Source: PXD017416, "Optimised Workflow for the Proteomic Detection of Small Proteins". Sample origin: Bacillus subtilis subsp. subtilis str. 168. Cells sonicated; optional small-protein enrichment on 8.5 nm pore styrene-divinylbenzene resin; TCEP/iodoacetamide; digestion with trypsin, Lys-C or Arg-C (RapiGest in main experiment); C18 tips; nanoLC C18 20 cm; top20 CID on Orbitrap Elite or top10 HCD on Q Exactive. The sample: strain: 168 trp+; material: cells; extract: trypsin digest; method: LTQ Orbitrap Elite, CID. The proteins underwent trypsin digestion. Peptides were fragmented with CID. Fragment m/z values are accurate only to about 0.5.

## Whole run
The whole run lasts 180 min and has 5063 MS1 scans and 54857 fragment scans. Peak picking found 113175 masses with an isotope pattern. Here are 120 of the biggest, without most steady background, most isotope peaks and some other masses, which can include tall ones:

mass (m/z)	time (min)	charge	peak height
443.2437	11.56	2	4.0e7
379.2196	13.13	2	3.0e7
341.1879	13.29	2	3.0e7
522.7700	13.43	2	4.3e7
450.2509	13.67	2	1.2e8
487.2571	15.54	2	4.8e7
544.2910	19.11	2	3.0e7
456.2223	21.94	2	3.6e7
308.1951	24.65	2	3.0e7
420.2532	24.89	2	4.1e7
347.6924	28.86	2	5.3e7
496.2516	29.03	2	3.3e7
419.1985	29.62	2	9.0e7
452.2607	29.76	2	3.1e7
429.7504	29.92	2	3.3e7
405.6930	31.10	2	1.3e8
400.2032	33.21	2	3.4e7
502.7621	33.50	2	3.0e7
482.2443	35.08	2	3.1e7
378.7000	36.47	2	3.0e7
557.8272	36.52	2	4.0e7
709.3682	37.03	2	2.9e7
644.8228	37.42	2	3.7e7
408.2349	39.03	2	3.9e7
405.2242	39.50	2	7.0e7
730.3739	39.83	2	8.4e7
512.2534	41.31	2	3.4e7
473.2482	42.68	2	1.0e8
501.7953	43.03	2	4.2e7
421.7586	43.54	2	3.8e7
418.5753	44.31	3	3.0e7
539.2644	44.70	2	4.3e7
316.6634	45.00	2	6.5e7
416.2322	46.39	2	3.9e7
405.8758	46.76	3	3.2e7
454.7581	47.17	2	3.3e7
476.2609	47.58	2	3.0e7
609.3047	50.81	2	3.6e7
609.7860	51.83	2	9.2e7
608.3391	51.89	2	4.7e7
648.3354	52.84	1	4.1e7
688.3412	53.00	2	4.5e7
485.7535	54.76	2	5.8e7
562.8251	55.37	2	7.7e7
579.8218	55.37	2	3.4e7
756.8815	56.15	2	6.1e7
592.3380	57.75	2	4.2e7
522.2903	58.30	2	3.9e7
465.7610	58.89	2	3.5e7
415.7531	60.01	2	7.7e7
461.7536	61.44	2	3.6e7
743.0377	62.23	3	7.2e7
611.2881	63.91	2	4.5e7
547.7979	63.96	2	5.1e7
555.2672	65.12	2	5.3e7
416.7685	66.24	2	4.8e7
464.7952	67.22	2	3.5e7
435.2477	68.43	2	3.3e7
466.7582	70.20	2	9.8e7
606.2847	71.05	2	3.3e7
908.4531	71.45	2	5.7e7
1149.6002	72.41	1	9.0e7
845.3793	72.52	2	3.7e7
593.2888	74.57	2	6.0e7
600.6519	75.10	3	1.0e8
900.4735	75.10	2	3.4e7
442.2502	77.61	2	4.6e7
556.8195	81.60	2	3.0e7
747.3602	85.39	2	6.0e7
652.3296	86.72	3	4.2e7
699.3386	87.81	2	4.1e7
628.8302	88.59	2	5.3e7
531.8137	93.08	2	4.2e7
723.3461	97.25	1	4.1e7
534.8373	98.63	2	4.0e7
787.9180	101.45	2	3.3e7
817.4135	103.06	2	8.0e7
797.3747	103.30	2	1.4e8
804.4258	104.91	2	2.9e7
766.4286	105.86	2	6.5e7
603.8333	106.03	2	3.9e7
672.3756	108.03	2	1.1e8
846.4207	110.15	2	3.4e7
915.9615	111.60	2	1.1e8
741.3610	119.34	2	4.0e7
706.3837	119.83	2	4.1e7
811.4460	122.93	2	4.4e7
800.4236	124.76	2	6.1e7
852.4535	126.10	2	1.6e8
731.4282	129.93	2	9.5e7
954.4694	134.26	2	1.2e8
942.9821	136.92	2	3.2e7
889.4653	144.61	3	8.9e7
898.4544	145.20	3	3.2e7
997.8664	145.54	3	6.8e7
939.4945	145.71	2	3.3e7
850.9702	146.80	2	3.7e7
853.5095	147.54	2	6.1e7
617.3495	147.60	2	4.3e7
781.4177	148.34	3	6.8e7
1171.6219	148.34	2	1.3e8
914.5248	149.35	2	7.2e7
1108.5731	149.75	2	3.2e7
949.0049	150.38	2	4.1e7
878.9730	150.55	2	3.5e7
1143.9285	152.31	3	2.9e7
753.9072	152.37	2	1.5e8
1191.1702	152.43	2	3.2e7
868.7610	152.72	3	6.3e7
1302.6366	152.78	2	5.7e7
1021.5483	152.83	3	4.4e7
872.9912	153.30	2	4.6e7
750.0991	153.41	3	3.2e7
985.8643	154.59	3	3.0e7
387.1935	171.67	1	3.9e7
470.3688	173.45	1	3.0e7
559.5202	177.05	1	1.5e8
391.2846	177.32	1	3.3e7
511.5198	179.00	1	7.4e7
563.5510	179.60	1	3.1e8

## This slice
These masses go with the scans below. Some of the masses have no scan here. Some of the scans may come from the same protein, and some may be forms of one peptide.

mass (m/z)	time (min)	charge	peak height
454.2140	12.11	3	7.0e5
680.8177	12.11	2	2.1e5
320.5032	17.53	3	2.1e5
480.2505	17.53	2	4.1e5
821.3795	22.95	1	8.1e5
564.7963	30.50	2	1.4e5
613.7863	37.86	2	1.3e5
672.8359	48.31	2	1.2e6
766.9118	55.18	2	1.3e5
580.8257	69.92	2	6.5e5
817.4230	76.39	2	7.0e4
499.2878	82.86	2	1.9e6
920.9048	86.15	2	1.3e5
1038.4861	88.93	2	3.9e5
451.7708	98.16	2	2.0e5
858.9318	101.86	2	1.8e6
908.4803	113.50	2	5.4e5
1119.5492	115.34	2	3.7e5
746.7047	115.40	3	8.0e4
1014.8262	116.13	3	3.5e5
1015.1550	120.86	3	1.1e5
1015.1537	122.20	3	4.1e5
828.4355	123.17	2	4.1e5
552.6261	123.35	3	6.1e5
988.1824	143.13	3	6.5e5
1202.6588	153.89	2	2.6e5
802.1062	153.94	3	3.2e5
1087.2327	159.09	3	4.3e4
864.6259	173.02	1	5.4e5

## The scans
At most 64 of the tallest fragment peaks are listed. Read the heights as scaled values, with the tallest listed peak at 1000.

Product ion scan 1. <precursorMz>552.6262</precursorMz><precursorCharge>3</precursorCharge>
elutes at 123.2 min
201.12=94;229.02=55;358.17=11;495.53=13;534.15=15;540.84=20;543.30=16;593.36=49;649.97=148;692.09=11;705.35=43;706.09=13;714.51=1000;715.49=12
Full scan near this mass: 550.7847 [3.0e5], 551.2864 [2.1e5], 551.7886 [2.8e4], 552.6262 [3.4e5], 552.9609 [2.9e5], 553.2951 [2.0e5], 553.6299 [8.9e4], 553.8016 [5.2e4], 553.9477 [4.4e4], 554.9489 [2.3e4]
Peptide: DIEIDELIINHGFK (0.90)
Protein: Ferredoxin--NADP reductase 1 (ycgT, O31475)
Fragment ions: 201.12 a2, 229.02 b2, 593.36 y10(2+), 649.97 y11(2+), 705.35 y12-H2O(2+), 714.51 y12(2+)

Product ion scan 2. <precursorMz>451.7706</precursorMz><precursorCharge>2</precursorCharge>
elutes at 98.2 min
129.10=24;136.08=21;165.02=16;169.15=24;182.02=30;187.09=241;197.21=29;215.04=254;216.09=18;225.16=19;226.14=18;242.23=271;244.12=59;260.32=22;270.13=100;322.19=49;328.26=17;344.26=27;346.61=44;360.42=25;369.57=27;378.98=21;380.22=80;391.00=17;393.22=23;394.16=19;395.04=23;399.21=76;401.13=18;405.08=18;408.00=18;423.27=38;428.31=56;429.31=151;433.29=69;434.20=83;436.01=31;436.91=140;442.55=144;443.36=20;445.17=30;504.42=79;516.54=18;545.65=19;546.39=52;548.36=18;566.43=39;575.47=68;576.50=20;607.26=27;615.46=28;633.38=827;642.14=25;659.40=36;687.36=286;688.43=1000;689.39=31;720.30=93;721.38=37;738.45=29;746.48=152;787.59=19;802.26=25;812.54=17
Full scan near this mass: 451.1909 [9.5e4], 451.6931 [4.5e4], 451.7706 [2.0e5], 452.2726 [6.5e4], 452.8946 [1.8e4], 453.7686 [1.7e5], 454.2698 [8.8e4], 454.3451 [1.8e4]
Peptide: [+57.0215]-VIEFLPK (0.85)
Protein: Ferredoxin--NADP reductase 1 (ycgT, O31475)
Fragment ions: 242.23 a2, 244.12 y2, 270.13 b2, 399.21 b3, 442.55 precursor-H2O(2+), 504.42 y4, 546.39 b4, 615.46 y5-H2O, 633.38 y5, 659.40 b5, 738.45 b6-H2O, 746.48 y6

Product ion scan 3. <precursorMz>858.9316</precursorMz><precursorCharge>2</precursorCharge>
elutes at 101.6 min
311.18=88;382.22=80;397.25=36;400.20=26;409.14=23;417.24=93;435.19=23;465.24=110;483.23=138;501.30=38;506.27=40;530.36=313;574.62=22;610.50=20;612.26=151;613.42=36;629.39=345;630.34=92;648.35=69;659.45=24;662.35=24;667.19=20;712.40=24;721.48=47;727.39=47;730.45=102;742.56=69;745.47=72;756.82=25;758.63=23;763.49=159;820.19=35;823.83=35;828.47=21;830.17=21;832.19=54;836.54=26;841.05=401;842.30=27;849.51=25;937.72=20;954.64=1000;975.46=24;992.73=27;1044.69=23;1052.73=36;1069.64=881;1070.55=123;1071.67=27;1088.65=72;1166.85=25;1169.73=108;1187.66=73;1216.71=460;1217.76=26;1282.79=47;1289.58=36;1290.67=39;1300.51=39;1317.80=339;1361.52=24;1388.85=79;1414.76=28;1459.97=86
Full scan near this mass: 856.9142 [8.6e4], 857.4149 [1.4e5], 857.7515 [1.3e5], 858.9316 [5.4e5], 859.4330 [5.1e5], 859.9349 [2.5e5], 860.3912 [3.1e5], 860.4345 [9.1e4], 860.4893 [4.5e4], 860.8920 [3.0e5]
Peptide: EQAATFDPDIVLNQR (0.99)
Protein: Ferredoxin--NADP reductase 1 (ycgT, O31475)
Fragment ions: 311.18 b3-H2O, 382.22 b4-H2O, 417.24 y3, 483.23 b5-H2O, 501.30 b5, 530.36 y4, 629.39 y5, 648.35 b6, 659.45 y11(2+), 730.45 y13(2+), 742.56 y6, 745.47 b7-H2O, 763.49 b7, 954.64 y8, 975.46 b9, 1052.73 y9-NH3, 1069.64 y9, 1088.65 b10, 1169.73 b11-H2O, 1187.66 b11, 1216.71 y10, 1217.76 y10 isotope, 1282.79 b12-H2O, 1317.80 y11, 1388.85 y12, 1414.76 b13, 1459.97 y13

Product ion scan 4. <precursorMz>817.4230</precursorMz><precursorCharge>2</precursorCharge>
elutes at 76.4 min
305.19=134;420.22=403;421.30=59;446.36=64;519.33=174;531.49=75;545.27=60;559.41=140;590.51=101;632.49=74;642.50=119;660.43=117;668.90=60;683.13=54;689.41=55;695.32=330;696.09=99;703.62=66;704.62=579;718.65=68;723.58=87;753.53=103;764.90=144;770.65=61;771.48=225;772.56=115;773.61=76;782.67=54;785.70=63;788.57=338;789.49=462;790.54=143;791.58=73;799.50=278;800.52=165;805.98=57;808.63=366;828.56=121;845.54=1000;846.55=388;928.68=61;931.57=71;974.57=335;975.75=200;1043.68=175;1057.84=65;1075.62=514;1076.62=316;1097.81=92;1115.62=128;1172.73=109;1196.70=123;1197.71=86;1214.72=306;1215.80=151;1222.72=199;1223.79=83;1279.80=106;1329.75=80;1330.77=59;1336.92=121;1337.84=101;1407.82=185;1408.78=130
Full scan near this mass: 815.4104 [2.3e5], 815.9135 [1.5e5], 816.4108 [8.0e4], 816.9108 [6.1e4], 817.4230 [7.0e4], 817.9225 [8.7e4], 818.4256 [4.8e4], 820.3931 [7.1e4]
Peptide: LIAGGFTEGPTAVN[+0.9840]SAK (0.98)
Protein: Ferredoxin--NADP reductase 1 (ycgT, O31475)
Fragment ions: 305.19 y3, 420.22 y4, 421.30 y4 isotope, 519.33 y5, 531.49 a6, 559.41 b6, 590.51 y6, 632.49 a7, 642.50 b7-H2O, 660.43 b7, 668.90 y14(2+), 704.62 y15(2+), 771.48 b8-H2O or y8-NH3, 788.57 y8, 789.49 b8, 790.54 b8 isotope, 808.63 precursor-H2O(2+), 828.56 b9-H2O or y9-NH3, 845.54 y9, 974.57 y10, 975.75 y10 isotope, 1075.62 y11, 1076.62 y11 isotope, 1115.62 b12, 1196.70 b13-H2O, 1197.71 b13-H2O isotope, 1214.72 b13, 1215.80 b13 isotope, 1222.72 y12, 1223.79 y12 isotope, 1279.80 y13, 1329.75 b14, 1330.77 b14 isotope, 1407.82 y15, 1408.78 y15 isotope

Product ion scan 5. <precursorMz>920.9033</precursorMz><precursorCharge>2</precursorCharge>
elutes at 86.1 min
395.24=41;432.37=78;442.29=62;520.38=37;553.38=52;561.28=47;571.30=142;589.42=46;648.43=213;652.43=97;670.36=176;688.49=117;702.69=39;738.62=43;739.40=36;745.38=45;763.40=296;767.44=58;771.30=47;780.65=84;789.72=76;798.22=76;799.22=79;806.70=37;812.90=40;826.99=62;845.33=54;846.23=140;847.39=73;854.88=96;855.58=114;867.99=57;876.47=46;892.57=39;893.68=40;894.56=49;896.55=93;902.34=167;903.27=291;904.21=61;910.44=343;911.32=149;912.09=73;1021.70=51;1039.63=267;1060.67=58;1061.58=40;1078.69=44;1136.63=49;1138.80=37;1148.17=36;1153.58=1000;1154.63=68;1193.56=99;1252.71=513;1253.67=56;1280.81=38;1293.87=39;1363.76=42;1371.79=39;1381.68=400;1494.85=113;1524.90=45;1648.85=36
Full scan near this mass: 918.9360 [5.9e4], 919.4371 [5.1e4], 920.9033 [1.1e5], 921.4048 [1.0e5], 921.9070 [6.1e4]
Peptide: GMGTLEVNEFDSEDAAR (0.99)
Protein: Ferredoxin--NADP reductase 1 (ycgT, O31475)
Fragment ions: 442.29 b5-H2O, 520.38 y9(2+), 571.30 b6-H2O, 589.42 b6, 648.43 y6, 670.36 b7-H2O, 688.49 b7, 745.38 y7-H2O, 763.40 y7, 826.99 y15(2+), 910.44 y8, 911.32 y8 isotope, 1039.63 y9, 1060.67 b10-H2O, 1078.69 b10, 1136.63 y10-NH3, 1153.58 y10, 1154.63 y10 isotope, 1193.56 b11, 1252.71 y11, 1253.67 y11 isotope, 1280.81 b12, 1363.76 y12-H2O, 1381.68 y12, 1494.85 y13, 1648.85 b16-H2O

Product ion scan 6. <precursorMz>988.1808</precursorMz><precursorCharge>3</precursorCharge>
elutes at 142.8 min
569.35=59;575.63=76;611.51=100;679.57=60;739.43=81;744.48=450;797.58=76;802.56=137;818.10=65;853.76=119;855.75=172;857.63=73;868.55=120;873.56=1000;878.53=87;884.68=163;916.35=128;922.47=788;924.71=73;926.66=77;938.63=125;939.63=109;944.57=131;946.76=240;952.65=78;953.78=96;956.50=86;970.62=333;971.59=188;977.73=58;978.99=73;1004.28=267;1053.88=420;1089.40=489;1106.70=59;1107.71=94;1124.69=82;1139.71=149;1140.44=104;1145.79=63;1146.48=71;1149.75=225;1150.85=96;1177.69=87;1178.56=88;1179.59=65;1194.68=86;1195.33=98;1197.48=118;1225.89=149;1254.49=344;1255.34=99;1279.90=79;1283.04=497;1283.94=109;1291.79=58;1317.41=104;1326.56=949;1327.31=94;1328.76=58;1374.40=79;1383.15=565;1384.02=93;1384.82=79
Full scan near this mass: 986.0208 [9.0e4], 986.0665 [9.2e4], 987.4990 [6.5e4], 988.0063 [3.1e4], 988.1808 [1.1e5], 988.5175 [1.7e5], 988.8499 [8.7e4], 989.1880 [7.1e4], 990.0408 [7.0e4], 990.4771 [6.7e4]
Peptide: VVISGGGDTAVDWANELEPIAASVTVVHR (0.99)
Protein: Ferredoxin--NADP reductase 1 (ycgT, O31475)
Fragment ions: 575.63 y11(2+), 611.51 y5, 797.58 y7, 818.10 y15(2+), 853.76 y16(2+), 855.75 y25(3+), 857.63 b10, 868.55 y8, 884.68 y26(3+), 922.47 y27(3+) or y9-NH3, 946.76 y17(2+), 956.50 b11, 1004.28 y18(2+), 1053.88 y19(2+), 1089.40 y20(2+), 1139.71 y21(2+), 1149.75 y11, 1150.85 y11 isotope, 1197.48 y22(2+), 1225.89 y23(2+), 1254.49 y24(2+), 1283.04 y25(2+), 1317.41 b27-H2O(2+) or y26-H2O(2+), 1326.56 b27(2+) or y26(2+), 1328.76 b14, 1383.15 y27(2+)

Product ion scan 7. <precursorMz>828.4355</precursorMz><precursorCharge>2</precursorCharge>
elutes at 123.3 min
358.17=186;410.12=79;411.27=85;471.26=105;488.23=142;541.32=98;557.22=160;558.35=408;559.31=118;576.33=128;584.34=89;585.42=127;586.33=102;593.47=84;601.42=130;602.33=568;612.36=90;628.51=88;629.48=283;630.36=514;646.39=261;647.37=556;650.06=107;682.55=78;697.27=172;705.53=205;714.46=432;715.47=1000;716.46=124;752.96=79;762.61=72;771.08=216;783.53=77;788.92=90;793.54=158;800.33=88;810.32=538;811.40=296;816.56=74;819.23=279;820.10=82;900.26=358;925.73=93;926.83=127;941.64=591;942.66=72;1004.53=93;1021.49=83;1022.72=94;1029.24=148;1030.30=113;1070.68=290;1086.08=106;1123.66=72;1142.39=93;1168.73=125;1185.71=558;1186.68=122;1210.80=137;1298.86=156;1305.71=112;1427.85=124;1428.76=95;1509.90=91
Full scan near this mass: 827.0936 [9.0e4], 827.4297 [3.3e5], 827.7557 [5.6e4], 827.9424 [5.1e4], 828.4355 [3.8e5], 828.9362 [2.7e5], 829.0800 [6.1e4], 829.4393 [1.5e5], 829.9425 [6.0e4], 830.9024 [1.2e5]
Same neutral mass as scan 1, at another charge and at about the same time. Recurring here: scan 1's y10(2+), y11(2+) and y12(2+).
Peptide: DIEIDELIINHGFK (0.99)
Protein: Ferredoxin--NADP reductase 1 (ycgT, O31475)
Fragment ions: 358.17 b3, 471.26 b4, 488.23 y4, 558.35 a5, 584.34 y5-H2O or y10-H2O(2+), 585.42 y5-NH3, 593.47 y10(2+), 602.33 y5, 650.06 y11(2+), 697.27 b6-H2O or y6-H2O, 714.46 y12(2+), 715.47 y6 or b6, 771.08 y13(2+), 810.32 b7-H2O, 811.40 b7-H2O isotope, 941.64 y8, 942.66 y8 isotope, 1070.68 y9, 1168.73 b10, 1185.71 y10, 1186.68 y10 isotope, 1298.86 y11, 1305.71 b11, 1427.85 y12, 1428.76 y12 isotope, 1509.90 b13

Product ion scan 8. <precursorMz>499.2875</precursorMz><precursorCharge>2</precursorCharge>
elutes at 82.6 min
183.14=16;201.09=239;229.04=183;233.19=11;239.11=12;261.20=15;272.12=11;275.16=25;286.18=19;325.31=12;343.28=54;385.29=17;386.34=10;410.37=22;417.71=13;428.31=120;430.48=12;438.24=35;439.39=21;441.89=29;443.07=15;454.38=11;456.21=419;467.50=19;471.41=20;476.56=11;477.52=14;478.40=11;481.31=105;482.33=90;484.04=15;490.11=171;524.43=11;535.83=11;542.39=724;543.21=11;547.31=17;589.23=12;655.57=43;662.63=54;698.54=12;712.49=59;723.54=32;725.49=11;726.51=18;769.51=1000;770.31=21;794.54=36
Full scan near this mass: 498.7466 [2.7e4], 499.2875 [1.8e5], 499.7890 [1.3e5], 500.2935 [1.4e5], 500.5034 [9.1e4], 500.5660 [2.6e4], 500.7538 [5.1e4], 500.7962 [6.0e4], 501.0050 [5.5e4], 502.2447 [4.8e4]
Peptide: DIGGIPGIAGK (0.99)
Protein: Ferredoxin--NADP reductase 1 (ycgT, O31475)
Fragment ions: 201.09 a2, 229.04 b2, 275.16 y3, 343.28 b4, 428.31 y5-NH3 or a5, 438.24 b5-H2O, 441.89 y10(2+), 456.21 b5, 490.11 precursor-H2O(2+), 542.39 y6, 543.21 y6 isotope, 655.57 y7, 712.49 y8, 723.54 b8, 769.51 y9, 794.54 b9

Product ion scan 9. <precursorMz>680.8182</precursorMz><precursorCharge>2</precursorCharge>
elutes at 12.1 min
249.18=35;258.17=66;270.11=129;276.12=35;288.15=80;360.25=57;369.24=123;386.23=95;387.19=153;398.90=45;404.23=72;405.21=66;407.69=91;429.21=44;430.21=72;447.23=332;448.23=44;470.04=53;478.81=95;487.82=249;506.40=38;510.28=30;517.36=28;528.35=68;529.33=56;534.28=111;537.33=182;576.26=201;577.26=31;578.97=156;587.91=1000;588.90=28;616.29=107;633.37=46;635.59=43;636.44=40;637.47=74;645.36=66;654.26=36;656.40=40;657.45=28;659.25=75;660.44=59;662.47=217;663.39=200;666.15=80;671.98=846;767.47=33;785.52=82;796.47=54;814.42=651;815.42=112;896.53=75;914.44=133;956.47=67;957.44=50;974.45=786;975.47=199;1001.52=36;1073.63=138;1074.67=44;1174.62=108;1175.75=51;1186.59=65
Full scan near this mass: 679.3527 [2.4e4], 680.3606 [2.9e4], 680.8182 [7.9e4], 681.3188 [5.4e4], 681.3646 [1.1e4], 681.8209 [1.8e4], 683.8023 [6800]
Peptide: SVTVC[+57.0215]HTESGQR (0.99)
Protein: Ferredoxin--NADP reductase 1 (ycgT, O31475)
Fragment ions: 270.11 b3-H2O, 288.15 b3, 360.25 y3, 369.24 b4-H2O, 387.19 b4, 407.69 y7(2+), 429.21 y4-H2O, 430.21 y4-NH3, 447.23 y4, 448.23 y4 isotope, 478.81 y8-H2O(2+), 487.82 y8(2+), 537.33 y9(2+), 576.26 y5, 577.26 y5 isotope, 578.97 y10-H2O(2+), 587.91 y10(2+), 637.47 y11(2+), 656.40 a6, 659.25 y6-H2O, 671.98 precursor-H2O(2+), 767.47 b7-H2O, 785.52 b7, 796.47 y7-H2O, 814.42 y7, 815.42 y7 isotope, 896.53 b8-H2O, 914.44 b8, 956.47 y8-H2O, 974.45 y8, 975.47 y8 isotope, 1001.52 b9, 1073.63 y9, 1074.67 y9 isotope, 1174.62 y10, 1175.75 y10 isotope, 1186.59 b11

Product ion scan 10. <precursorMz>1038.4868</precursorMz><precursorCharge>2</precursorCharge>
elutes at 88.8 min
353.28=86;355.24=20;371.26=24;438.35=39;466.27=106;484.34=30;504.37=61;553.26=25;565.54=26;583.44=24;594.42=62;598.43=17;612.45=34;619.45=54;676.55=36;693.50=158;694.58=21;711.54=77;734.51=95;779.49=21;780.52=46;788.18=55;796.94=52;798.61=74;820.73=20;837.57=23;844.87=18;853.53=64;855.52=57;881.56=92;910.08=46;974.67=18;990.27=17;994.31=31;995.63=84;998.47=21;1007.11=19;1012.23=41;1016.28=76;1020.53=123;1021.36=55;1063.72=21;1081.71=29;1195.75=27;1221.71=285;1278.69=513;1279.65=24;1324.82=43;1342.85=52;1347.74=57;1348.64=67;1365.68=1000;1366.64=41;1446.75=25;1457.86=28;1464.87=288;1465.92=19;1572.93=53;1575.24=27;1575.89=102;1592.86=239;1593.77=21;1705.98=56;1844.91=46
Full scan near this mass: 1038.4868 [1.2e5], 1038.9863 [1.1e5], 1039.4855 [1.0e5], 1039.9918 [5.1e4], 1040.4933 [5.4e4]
Peptide: EQLIQVSGPENFDDSNAGR (0.99)
Protein: Glycolate oxidase subunit GlcD (glcD, P94535)
Fragment ions: 353.28 b3-H2O, 371.26 b3, 484.34 b4, 504.37 y5, 594.42 b5-H2O, 612.45 b5, 619.45 y6, 693.50 b6-H2O, 711.54 b6, 734.51 y7, 780.52 b7-H2O, 796.94 y15(2+), 798.61 b7, 837.57 b8-H2O, 853.53 y16(2+), 855.52 b8, 881.56 y8, 910.08 y17(2+), 995.63 y9, 1063.72 b10-H2O, 1081.71 b10, 1195.75 b11, 1221.71 y11, 1278.69 y12, 1279.65 y12 isotope, 1324.82 b12-H2O, 1342.85 b12, 1347.74 y13-H2O, 1348.64 y13-NH3, 1365.68 y13, 1366.64 y13 isotope, 1446.75 y14-H2O, 1457.86 b13, 1464.87 y14, 1465.92 y14 isotope, 1572.93 b14, 1575.89 y15-NH3, 1592.86 y15, 1593.77 y15 isotope, 1705.98 y16, 1844.91 b17

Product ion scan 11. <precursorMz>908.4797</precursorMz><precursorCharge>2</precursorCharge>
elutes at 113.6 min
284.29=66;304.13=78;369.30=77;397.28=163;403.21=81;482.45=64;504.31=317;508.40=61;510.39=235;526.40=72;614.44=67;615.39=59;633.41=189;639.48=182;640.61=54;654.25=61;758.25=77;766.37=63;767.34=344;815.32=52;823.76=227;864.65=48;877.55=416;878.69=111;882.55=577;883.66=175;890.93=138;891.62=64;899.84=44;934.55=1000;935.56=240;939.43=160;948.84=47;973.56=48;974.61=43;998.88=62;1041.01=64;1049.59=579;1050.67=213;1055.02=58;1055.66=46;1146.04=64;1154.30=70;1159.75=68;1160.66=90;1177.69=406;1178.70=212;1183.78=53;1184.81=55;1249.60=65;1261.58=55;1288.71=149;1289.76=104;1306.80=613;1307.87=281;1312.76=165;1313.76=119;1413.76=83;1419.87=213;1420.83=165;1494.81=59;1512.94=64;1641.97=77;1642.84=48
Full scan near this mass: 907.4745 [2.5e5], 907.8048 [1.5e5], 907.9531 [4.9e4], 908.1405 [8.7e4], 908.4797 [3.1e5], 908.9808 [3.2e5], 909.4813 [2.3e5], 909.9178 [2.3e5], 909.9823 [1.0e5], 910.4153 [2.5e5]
Peptide: AVLLIEQDGPFETVER (0.99)
Protein: Glycolate oxidase subunit GlcD (glcD, P94535)
Fragment ions: 284.29 b3, 304.13 y2, 369.30 a4, 397.28 b4, 403.21 y3, 482.45 a5, 504.31 y4, 510.39 b5, 633.41 y5, 639.48 b6, 640.61 b6 isotope, 767.34 y13(2+), 823.76 y14(2+), 864.65 b8-H2O, 877.55 y7, 878.69 y7 isotope, 882.55 b8, 883.66 b8 isotope, 934.55 y8, 935.56 y8 isotope, 1049.59 y9, 1050.67 y9 isotope, 1159.75 y10-H2O, 1160.66 y10-NH3, 1177.69 y10, 1178.70 y10 isotope, 1183.78 b11, 1288.71 y11-H2O, 1289.76 y11-H2O isotope, 1306.80 y11, 1307.87 y11 isotope, 1312.76 b12, 1313.76 b12 isotope, 1413.76 b13, 1419.87 y12, 1420.83 y12 isotope, 1494.81 b14-H2O, 1512.94 b14, 1641.97 b15, 1642.84 b15 isotope

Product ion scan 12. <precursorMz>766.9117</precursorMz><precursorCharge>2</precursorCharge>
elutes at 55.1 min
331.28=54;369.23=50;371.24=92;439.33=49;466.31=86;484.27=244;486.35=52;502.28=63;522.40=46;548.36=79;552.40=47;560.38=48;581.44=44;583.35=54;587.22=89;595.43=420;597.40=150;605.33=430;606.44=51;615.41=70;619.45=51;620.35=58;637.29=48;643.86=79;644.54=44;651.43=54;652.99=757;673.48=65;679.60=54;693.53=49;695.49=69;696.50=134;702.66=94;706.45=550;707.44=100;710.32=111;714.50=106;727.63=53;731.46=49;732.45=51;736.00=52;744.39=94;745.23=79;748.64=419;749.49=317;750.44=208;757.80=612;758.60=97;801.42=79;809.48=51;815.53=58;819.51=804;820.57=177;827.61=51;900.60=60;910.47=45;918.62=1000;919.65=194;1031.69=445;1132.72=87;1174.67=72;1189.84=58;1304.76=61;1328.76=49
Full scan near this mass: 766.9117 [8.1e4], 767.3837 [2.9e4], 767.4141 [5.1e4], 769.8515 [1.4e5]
Peptide: LDDGTIVLTGSEGKK (0.99)
Protein: Ferredoxin--NADP reductase 1 (ycgT, O31475)
Fragment ions: 484.27 b5-H2O, 502.28 b5, 548.36 y5, 595.43 y12(2+), 597.40 b6-H2O, 605.33 y6, 606.44 y6 isotope, 615.41 b6, 652.99 y13(2+), 696.50 b7-H2O, 706.45 y7, 707.44 y7 isotope, 710.32 y14(2+), 714.50 b7, 757.80 precursor-H2O(2+), 801.42 y8-H2O, 809.48 b8-H2O, 819.51 y8, 820.57 y8 isotope, 827.61 b8, 910.47 b9-H2O, 918.62 y9, 919.65 y9 isotope, 1031.69 y10, 1132.72 y11, 1189.84 y12, 1304.76 y13

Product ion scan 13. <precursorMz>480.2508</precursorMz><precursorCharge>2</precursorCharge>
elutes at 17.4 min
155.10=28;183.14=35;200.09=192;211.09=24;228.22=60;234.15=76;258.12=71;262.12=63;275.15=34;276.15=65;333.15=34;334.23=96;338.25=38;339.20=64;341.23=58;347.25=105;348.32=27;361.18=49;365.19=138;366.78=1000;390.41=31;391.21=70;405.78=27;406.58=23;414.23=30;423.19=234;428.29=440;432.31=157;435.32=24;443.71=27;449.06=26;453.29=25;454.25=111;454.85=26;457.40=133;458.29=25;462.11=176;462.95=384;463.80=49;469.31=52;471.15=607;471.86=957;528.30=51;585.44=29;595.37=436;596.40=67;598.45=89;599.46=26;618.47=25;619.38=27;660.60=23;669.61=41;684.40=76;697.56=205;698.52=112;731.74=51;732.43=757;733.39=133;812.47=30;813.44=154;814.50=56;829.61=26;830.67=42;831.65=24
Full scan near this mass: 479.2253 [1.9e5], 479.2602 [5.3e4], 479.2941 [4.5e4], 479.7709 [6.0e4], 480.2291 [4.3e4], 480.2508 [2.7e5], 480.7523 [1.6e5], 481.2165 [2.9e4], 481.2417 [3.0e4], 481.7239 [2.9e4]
Peptide: NLHYGVEK (0.99)
Protein: Ferredoxin--NADP reductase 1 (ycgT, O31475)
Fragment ions: 200.09 a2, 211.09 b2-NH3, 228.22 b2, 276.15 y2, 347.25 b3-H2O, 365.19 b3, 366.78 y6(2+), 423.19 y7(2+), 432.31 y4, 471.15 precursor-H2O(2+), 528.30 b4, 585.44 b5, 595.37 y5, 596.40 y5 isotope, 684.40 b6, 732.43 y6, 733.39 y6 isotope, 813.44 b7, 814.50 b7 isotope

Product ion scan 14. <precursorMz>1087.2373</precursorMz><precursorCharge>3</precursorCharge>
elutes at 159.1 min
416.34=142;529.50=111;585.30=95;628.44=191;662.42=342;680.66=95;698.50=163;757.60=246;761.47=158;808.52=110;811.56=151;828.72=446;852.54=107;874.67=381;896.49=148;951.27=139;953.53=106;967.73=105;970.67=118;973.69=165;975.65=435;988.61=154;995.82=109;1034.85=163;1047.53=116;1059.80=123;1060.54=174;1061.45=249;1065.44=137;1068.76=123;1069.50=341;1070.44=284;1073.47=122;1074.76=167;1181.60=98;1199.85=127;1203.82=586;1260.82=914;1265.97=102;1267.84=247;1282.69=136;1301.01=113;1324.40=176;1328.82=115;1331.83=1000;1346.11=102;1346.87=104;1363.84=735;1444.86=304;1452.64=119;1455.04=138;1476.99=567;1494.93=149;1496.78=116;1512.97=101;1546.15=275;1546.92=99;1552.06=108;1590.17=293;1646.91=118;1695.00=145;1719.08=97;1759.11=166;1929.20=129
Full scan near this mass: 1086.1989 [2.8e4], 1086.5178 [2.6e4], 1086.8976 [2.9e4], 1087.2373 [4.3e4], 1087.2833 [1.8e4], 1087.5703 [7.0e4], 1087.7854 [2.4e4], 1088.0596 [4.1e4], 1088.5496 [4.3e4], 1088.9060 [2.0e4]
Peptide: QLIEQLKEQAATFDPDIVLNQRVTGFER via the M+1 peak (0.60); Q[+0.9840]LIEQLKEQAATFDPDIVLNQRVTGFER (0.10); QLIEQ[+0.9840]LKEQAATFDPDIVLNQRVTGFER (0.05)
Either deamidation, or the instrument picked a heavier isotope.
Protein: Ferredoxin--NADP reductase 1 (ycgT, O31475), if the peptide is right
Fragment ions for the first candidate: 808.52 b14(2+), 953.53 y16(2+), 1181.60 b10, 1203.82 y21(2+), 1324.40 y23(2+), 1452.64 y25(2+), 1759.11 y15

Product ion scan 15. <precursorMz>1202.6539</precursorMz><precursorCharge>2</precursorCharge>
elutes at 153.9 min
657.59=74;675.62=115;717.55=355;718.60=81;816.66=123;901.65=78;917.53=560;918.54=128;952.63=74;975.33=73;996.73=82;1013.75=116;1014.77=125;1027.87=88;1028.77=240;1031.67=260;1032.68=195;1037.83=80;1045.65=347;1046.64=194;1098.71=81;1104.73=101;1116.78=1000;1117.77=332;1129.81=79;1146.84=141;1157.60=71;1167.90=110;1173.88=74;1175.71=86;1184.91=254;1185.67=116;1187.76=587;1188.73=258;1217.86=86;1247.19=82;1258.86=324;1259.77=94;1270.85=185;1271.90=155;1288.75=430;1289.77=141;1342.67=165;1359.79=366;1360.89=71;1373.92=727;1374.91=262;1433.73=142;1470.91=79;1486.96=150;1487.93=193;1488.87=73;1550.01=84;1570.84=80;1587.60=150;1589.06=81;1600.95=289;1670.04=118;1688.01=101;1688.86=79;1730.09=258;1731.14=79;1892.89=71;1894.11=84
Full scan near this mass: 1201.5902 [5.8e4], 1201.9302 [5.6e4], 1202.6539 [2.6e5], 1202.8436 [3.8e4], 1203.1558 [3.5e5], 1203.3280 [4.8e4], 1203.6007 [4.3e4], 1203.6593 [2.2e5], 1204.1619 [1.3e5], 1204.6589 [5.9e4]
Peptide: TLLALYENIDAAAQTVSDIIAAK (0.99)
Protein: Glycolate oxidase subunit GlcD (glcD, P94535)
Fragment ions: 657.59 b6-H2O, 675.62 b6, 717.55 y7, 718.60 y7 isotope, 816.66 y8, 901.65 b8-NH3, 917.53 y9, 1013.75 b9-H2O, 1014.77 b9-NH3, 1028.77 y10-NH3, 1031.67 b9, 1032.68 b9 isotope, 1045.65 y10, 1046.64 y10 isotope, 1098.71 y11-H2O, 1116.78 y11, 1117.77 y11 isotope, 1129.81 b10-NH3, 1146.84 b10, 1187.76 y12, 1188.73 y12 isotope, 1217.86 b11, 1258.86 y13, 1259.77 y13 isotope, 1270.85 b12-H2O, 1271.90 b12-H2O isotope, 1288.75 b12, 1289.77 b12 isotope, 1359.79 b13, 1360.89 b13 isotope, 1373.92 y14, 1374.91 y14 isotope, 1470.91 b14-NH3, 1486.96 y15, 1487.93 b14, 1488.87 b14 isotope, 1570.84 b15-H2O, 1589.06 b15, 1600.95 y16, 1670.04 b16-H2O, 1688.01 b16, 1688.86 b16 isotope, 1730.09 y17, 1731.14 y17 isotope

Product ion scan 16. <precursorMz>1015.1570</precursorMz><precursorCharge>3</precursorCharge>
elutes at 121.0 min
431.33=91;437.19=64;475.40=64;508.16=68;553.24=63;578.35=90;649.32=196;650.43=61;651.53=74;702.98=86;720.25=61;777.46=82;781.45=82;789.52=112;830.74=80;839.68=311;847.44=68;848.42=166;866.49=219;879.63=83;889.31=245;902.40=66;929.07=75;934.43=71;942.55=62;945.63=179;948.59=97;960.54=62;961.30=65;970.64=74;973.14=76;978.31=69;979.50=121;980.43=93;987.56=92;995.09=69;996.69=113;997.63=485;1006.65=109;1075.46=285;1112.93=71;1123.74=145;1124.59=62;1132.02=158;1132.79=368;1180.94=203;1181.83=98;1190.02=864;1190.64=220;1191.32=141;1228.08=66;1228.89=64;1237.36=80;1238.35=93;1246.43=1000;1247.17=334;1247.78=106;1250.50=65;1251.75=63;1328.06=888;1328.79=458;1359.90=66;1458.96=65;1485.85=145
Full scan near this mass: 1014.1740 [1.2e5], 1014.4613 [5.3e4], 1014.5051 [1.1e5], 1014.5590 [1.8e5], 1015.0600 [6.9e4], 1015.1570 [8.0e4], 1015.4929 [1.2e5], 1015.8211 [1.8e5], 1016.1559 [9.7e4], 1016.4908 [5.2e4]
Peptide: AGNFYLDNTGTLVTGDGYHVLN[+0.9840]MNGGTIK (0.75); AGNFYLDNTGTLVTGDGYHVLNMN[+0.9840]GGTIK (0.20)
The doubt is over which residue is modified.
Protein: Flagellar basal-body rod protein FlgG (flgG, P23446)
Fragment ions for the first candidate: 475.40 y5, 553.24 b5, 649.32 b6-NH3, 650.43 b6-NH3 isotope, 702.98 y13(2+), 720.25 y7, 781.45 b7, 839.68 y16(2+), 889.31 y17(2+), 945.63 y18(2+), 948.59 y9, 978.31 b9-H2O, 979.50 b9-NH3, 980.43 b9-NH3 isotope, 1075.46 y21(2+), 1132.02 y22(2+), 1190.02 y23(2+), 1228.08 b23(2+), 1246.43 y24(2+), 1250.50 b12-NH3, 1328.06 y25(2+)

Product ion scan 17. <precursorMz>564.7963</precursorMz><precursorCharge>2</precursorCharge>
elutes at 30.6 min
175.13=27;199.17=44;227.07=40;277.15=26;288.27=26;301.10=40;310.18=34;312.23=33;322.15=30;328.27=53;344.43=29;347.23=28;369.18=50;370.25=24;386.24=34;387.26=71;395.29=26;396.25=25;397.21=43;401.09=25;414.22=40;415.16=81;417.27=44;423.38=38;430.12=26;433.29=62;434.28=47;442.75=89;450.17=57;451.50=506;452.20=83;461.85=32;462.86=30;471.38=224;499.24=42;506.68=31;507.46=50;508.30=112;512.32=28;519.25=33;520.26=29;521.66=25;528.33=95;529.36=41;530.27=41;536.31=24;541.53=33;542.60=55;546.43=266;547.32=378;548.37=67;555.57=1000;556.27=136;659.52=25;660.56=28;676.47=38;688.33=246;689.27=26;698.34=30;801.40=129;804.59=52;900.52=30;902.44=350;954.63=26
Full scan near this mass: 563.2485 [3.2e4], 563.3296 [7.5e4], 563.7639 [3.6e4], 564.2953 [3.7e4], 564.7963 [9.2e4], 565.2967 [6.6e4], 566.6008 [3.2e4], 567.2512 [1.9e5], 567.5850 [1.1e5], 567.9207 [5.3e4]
Peptide: ILTIC[+57.0215]SEHR (0.99)
Protein: Glycolate oxidase subunit GlcD (glcD, P94535)
Fragment ions: 175.13 y1, 199.17 a2, 310.18 b3-H2O, 312.23 y2, 328.27 b3, 442.75 y7-H2O(2+), 451.50 y7(2+), 508.30 y8(2+), 528.33 y4, 529.36 y4 isotope, 555.57 precursor-H2O(2+), 688.33 y5, 689.27 y5 isotope, 801.40 y6, 902.44 y7, 954.63 b8

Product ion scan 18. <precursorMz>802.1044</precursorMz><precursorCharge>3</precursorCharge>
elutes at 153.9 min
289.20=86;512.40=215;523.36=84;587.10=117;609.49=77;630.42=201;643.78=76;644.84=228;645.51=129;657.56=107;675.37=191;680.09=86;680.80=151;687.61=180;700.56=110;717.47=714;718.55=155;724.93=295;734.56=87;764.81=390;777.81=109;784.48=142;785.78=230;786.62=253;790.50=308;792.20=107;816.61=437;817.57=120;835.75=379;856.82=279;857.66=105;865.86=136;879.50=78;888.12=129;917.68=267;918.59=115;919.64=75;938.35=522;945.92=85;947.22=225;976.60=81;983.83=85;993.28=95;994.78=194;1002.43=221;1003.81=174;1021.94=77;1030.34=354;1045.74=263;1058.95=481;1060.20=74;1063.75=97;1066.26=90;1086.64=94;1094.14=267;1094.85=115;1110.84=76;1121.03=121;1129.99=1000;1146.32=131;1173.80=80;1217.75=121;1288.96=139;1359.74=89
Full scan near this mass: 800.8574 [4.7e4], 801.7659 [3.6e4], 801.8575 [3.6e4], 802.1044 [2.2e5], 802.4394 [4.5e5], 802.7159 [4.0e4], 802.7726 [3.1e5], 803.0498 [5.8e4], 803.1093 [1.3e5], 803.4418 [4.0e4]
The same neutral mass as scan 15, at another charge and at about the same time. Recurring here: that scan's b6, b11, b13, y7, y8, y9 and y10.
Peptide: TLLALYENIDAAAQTVSDIIAAK (0.99)
Protein: Glycolate oxidase subunit GlcD (glcD, P94535)
Fragment ions: 289.20 y3, 512.40 b5, 523.36 y10(2+), 609.49 b11(2+), 630.42 y6, 644.84 b12(2+), 675.37 b6, 680.80 b13(2+), 687.61 y14(2+), 717.47 y7, 718.55 y7 isotope, 816.61 y8, 817.57 y8 isotope, 835.75 b16-H2O(2+), 865.86 y17(2+), 888.12 b17(2+), 917.68 y9, 945.92 b18(2+), 947.22 y18(2+), 993.28 b19-H2O(2+), 1002.43 b19(2+), 1003.81 y19(2+), 1030.34 y20-H2O(2+), 1045.74 y10, 1058.95 b20(2+), 1094.14 b21(2+), 1129.99 b22(2+), 1217.75 b11, 1359.74 b13

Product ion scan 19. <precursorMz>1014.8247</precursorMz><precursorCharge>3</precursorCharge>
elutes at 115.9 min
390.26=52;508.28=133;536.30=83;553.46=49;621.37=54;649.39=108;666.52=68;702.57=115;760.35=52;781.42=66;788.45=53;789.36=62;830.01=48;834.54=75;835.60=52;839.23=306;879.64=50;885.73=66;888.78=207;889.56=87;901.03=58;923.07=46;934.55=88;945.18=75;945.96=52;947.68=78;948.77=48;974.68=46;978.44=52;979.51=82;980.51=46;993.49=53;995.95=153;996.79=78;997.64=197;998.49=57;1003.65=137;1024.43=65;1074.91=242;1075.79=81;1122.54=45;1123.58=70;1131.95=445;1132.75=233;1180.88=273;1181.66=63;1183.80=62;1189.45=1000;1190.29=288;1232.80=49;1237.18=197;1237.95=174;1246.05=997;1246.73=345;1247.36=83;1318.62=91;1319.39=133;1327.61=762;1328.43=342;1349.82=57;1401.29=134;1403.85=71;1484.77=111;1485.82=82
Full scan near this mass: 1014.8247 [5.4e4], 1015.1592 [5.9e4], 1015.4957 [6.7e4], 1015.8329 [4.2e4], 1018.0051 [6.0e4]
Peptide: AGNFYLDNTGTLVTGDGYHVLNMNGGTIK (0.99)
Protein: Flagellar basal-body rod protein FlgG (flgG, P23446)
Fragment ions: 390.26 b4, 536.30 b5-NH3, 649.39 b6-NH3, 666.52 b6, 702.57 y13(2+), 781.42 b7, 788.45 y15(2+), 830.01 y16-H2O(2+), 834.54 y8, 835.60 y8 isotope, 839.23 y16(2+), 888.78 y17(2+), 934.55 y26(3+), 945.18 y18(2+), 947.68 y9, 948.77 y9 isotope, 978.44 b9-H2O, 979.51 b9-NH3, 980.51 b9-NH3 isotope, 995.95 y19(2+), 1074.91 y21(2+), 1122.54 y22-H2O(2+), 1131.95 y22(2+), 1183.80 y11, 1189.45 y23(2+), 1246.05 y24(2+), 1318.62 y25-NH3(2+) or y25-H2O(2+), 1327.61 y25(2+), 1403.85 y13

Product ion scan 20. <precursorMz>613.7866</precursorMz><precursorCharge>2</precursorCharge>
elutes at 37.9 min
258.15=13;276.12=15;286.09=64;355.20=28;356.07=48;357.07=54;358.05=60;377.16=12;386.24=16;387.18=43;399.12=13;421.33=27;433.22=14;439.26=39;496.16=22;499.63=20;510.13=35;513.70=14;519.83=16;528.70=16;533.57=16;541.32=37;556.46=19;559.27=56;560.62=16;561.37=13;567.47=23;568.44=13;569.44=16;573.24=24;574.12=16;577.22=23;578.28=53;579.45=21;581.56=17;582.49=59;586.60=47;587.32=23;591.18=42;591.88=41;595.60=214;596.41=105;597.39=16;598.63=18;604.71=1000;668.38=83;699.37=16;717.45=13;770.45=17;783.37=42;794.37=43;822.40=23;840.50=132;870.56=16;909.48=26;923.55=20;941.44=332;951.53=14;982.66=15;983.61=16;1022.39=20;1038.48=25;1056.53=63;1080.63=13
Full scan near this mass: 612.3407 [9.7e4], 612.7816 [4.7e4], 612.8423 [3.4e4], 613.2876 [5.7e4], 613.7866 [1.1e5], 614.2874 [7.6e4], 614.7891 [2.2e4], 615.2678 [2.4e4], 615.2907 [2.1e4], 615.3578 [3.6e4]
Peptide: [+57.0215]-IDTGDGTAYTR (0.85)
Protein: Flagellar basal-body rod protein FlgG (flgG, P23446)
Fragment ions: 286.09 b2, 387.18 b3, 439.26 y3, 541.32 b5-H2O, 559.27 b5, 604.71 precursor-H2O(2+), 668.38 y6, 783.37 y7, 822.40 y8-H2O, 840.50 y8, 941.44 y9, 1038.48 y10-H2O, 1056.53 y10

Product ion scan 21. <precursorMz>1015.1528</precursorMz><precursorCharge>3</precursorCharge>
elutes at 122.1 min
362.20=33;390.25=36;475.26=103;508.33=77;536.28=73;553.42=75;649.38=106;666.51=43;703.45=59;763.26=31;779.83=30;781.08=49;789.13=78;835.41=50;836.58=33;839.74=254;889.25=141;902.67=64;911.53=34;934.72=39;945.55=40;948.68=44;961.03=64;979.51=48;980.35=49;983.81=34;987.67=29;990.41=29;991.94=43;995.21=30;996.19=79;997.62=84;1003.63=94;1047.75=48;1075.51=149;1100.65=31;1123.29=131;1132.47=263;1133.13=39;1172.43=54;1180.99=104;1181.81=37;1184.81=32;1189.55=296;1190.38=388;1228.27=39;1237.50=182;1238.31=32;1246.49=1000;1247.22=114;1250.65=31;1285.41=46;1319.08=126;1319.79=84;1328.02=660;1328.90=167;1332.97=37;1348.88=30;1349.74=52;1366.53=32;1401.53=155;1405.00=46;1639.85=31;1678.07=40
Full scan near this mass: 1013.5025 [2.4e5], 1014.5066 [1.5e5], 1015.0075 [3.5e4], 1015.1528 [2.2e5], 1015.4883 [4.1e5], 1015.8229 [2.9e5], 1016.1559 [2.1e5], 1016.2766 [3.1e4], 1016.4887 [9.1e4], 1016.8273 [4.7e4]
Compared with scan 19, the neutral mass is about 0.98 Da heavier. The peaks in common include that scan's b4, y17(2+), y18(2+), y23(2+), y24(2+) and y25(2+).
Peptide: AGNFYLDNTGTLVTGDGYHVLNMN[+0.9840]GGTIK (0.70); AGNFYLDNTGTLVTGDGYHVLN[+0.9840]MNGGTIK (0.25)
The doubt is over which residue is modified.
Protein: Flagellar basal-body rod protein FlgG (flgG, P23446)
Fragment ions for the first candidate: 362.20 a4, 390.25 b4, 475.26 y5, 536.28 b5-NH3, 649.38 b6-NH3, 789.13 y15(2+), 835.41 y8, 836.58 y8 isotope, 839.74 y16(2+) or b17-H2O(2+), 889.25 y17(2+), 945.55 y18(2+), 1075.51 y21(2+), 1123.29 y22-H2O(2+), 1132.47 y22(2+), 1180.99 y23-NH3(2+) or y23-H2O(2+), 1189.55 y23(2+), 1237.50 y24-H2O(2+) or y24-NH3(2+), 1246.49 y24(2+), 1319.08 y25-NH3(2+) or y25-H2O(2+), 1328.02 y25(2+), 1366.53 b13, 1401.53 y26(2+), 1639.85 b16

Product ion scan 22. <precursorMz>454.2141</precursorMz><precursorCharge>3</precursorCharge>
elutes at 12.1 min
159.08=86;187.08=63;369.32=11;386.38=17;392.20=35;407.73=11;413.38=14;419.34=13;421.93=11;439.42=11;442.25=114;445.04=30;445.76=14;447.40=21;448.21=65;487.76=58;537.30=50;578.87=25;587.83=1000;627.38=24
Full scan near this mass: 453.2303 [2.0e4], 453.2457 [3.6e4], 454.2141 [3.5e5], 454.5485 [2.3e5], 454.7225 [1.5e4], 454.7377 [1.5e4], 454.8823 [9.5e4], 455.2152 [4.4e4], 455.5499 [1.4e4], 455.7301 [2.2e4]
The same neutral mass as scan 9, in a different charge state and at about the same time. Shared peaks include that scan's y4, y8(2+), y9(2+) and y10(2+).
Peptide: SVTVC[+57.0215]HTESGQR (0.90)
Protein: Ferredoxin--NADP reductase 1 (ycgT, O31475)
Fragment ions: 159.08 a2, 187.08 b2, 392.20 y10(3+), 447.40 y4, 448.21 precursor-H2O(3+), 487.76 y8(2+), 537.30 y9(2+), 578.87 y10-H2O(2+), 587.83 y10(2+)

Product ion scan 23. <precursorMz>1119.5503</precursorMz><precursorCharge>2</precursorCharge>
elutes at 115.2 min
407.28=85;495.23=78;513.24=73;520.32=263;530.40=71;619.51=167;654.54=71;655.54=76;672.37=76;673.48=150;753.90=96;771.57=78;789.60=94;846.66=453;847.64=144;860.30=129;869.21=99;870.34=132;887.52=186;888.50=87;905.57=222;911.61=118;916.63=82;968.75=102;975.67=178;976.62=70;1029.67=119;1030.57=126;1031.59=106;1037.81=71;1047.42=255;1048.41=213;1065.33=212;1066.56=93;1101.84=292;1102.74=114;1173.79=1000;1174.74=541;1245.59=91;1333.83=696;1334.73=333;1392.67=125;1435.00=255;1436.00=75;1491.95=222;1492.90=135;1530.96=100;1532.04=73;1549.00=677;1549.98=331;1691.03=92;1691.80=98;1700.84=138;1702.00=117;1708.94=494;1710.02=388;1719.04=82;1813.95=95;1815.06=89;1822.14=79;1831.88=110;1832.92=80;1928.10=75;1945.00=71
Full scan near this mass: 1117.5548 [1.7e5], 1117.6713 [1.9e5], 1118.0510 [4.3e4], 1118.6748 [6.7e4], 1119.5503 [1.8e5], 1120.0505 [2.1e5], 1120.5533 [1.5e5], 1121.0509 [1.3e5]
Peptide: GSGTNLC[+57.0215]GGTC[+57.0215]PTEGGLVLLFK (0.99)
Protein: Glycolate oxidase subunit GlcD (glcD, P94535)
Fragment ions: 407.28 y3, 513.24 b6-NH3, 520.32 y4, 530.40 b6, 619.51 y5, 672.37 b7-H2O, 673.48 b7-NH3, 771.57 y7-H2O, 789.60 y7, 846.66 y8, 847.64 y8 isotope, 887.52 b10-H2O, 905.57 b10, 911.61 y17(2+), 968.75 y18(2+), 975.67 y9, 976.62 y9 isotope, 1047.42 b11-H2O or y20(2+), 1173.79 y11, 1174.74 y11 isotope, 1245.59 b13-H2O, 1333.83 y12, 1334.73 y12 isotope, 1392.67 b14, 1435.00 y13, 1436.00 y13 isotope, 1491.95 y14, 1492.90 y14 isotope, 1530.96 y15-H2O, 1532.04 y15-H2O isotope, 1549.00 y15, 1549.98 y15 isotope, 1700.84 b18-H2O, 1702.00 b18-H2O isotope, 1708.94 y16, 1710.02 y16 isotope, 1813.95 b19-H2O, 1815.06 b19-H2O isotope, 1822.14 y17, 1831.88 b19, 1832.92 b19 isotope, 1928.10 b20-NH3, 1945.00 b20

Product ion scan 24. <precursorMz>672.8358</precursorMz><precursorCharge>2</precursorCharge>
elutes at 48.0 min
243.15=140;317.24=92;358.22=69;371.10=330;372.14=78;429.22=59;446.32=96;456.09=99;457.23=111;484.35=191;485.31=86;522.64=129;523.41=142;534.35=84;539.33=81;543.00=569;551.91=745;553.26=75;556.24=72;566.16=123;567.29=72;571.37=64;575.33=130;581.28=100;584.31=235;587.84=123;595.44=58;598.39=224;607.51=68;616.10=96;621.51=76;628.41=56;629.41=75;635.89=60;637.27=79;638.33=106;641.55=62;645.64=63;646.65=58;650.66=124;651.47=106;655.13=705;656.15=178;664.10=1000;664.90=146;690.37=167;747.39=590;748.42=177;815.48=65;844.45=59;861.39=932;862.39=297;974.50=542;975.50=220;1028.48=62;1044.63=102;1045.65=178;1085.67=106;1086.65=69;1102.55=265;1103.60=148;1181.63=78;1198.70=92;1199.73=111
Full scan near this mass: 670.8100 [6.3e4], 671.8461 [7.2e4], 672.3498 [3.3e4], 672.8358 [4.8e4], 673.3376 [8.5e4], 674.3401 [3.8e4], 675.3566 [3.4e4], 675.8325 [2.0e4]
Peptide: LEQLNGDEEGIK (0.99)
Protein: Ferredoxin--NADP reductase 1 (ycgT, O31475)
Fragment ions: 243.15 b2, 317.24 y3, 371.10 b3, 372.14 b3 isotope, 429.22 y4-NH3, 446.32 y4, 484.35 b4, 543.00 y10-H2O(2+), 551.91 y10(2+), 575.33 y5, 581.28 b5-NH3, 598.39 b5, 607.51 y11-H2O(2+), 637.27 b6-H2O, 638.33 b6-NH3, 664.10 precursor-H2O(2+), 690.37 y6, 747.39 y7, 748.42 y7 isotope, 844.45 y8-NH3, 861.39 y8, 862.39 y8 isotope, 974.50 y9, 975.50 y9 isotope, 1028.48 b9, 1102.55 y10, 1103.60 y10 isotope, 1181.63 b11-NH3, 1198.70 b11

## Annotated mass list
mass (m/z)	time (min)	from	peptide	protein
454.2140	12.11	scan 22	SVTVC[+57.0215]HTESGQR	ycgT
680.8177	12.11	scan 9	SVTVC[+57.0215]HTESGQR	ycgT
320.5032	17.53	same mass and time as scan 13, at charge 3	NLHYGVEK	ycgT
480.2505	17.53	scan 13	NLHYGVEK	ycgT
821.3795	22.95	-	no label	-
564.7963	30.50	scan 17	ILTIC[+57.0215]SEHR	glcD
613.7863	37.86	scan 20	[+57.0215]-IDTGDGTAYTR	flgG
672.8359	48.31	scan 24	LEQLNGDEEGIK	ycgT
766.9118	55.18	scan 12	LDDGTIVLTGSEGKK	ycgT
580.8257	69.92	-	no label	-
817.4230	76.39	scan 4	LIAGGFTEGPTAVN[+0.9840]SAK	ycgT
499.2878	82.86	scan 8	DIGGIPGIAGK	ycgT
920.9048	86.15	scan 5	GMGTLEVNEFDSEDAAR	ycgT
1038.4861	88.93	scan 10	EQLIQVSGPENFDDSNAGR	glcD
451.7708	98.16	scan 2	[+57.0215]-VIEFLPK	ycgT
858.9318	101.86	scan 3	EQAATFDPDIVLNQR	ycgT
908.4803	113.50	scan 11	AVLLIEQDGPFETVER	glcD
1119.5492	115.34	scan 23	GSGTNLC[+57.0215]GGTC[+57.0215]PTEGGLVLLFK	glcD
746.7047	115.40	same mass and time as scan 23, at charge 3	GSGTNLC[+57.0215]GGTC[+57.0215]PTEGGLVLLFK	glcD
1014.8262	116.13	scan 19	AGNFYLDNTGTLVTGDGYHVLNMNGGTIK	flgG
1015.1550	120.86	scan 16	AGNFYLDNTGTLVTGDGYHVLN[+0.9840]MNGGTIK (site uncertain)	flgG
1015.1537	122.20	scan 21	AGNFYLDNTGTLVTGDGYHVLNMN[+0.9840]GGTIK (site uncertain)	flgG
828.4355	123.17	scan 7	DIEIDELIINHGFK	ycgT
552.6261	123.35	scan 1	DIEIDELIINHGFK	ycgT
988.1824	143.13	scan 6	VVISGGGDTAVDWANELEPIAASVTVVHR	ycgT
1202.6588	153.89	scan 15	TLLALYENIDAAAQTVSDIIAAK	glcD
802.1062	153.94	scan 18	TLLALYENIDAAAQTVSDIIAAK	glcD
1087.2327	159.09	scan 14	QLIEQLKEQAATFDPDIVLNQRVTGFER via the M+1 peak (uncertain)	ycgT, if the peptide is right
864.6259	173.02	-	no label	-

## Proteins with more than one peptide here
- Scans 1, 2, 3, 4, 5, 6, 7, 8, 9, 12, 13, 22 and 24: 11 peptides of Ferredoxin--NADP reductase 1 (ycgT, O31475). These scans cover residues 35-41, 57-67, 75-89, 96-110, 121-137, 142-149, 158-186, 213-236, 238-251 and 297-313 of its 336 residues. Scan 14 may belong here too.
- Scans 10, 11, 15, 17, 18 and 23: 5 peptides of Glycolate oxidase subunit GlcD (glcD, P94535). These scans cover residues 8-26, 56-64, 71-92, 222-244 and 275-290 of its 470 residues.
- Scans 16, 19, 20 and 21: 2 peptides of Flagellar basal-body rod protein FlgG (flgG, P23446). These scans cover residues 104-143 of its 264 residues.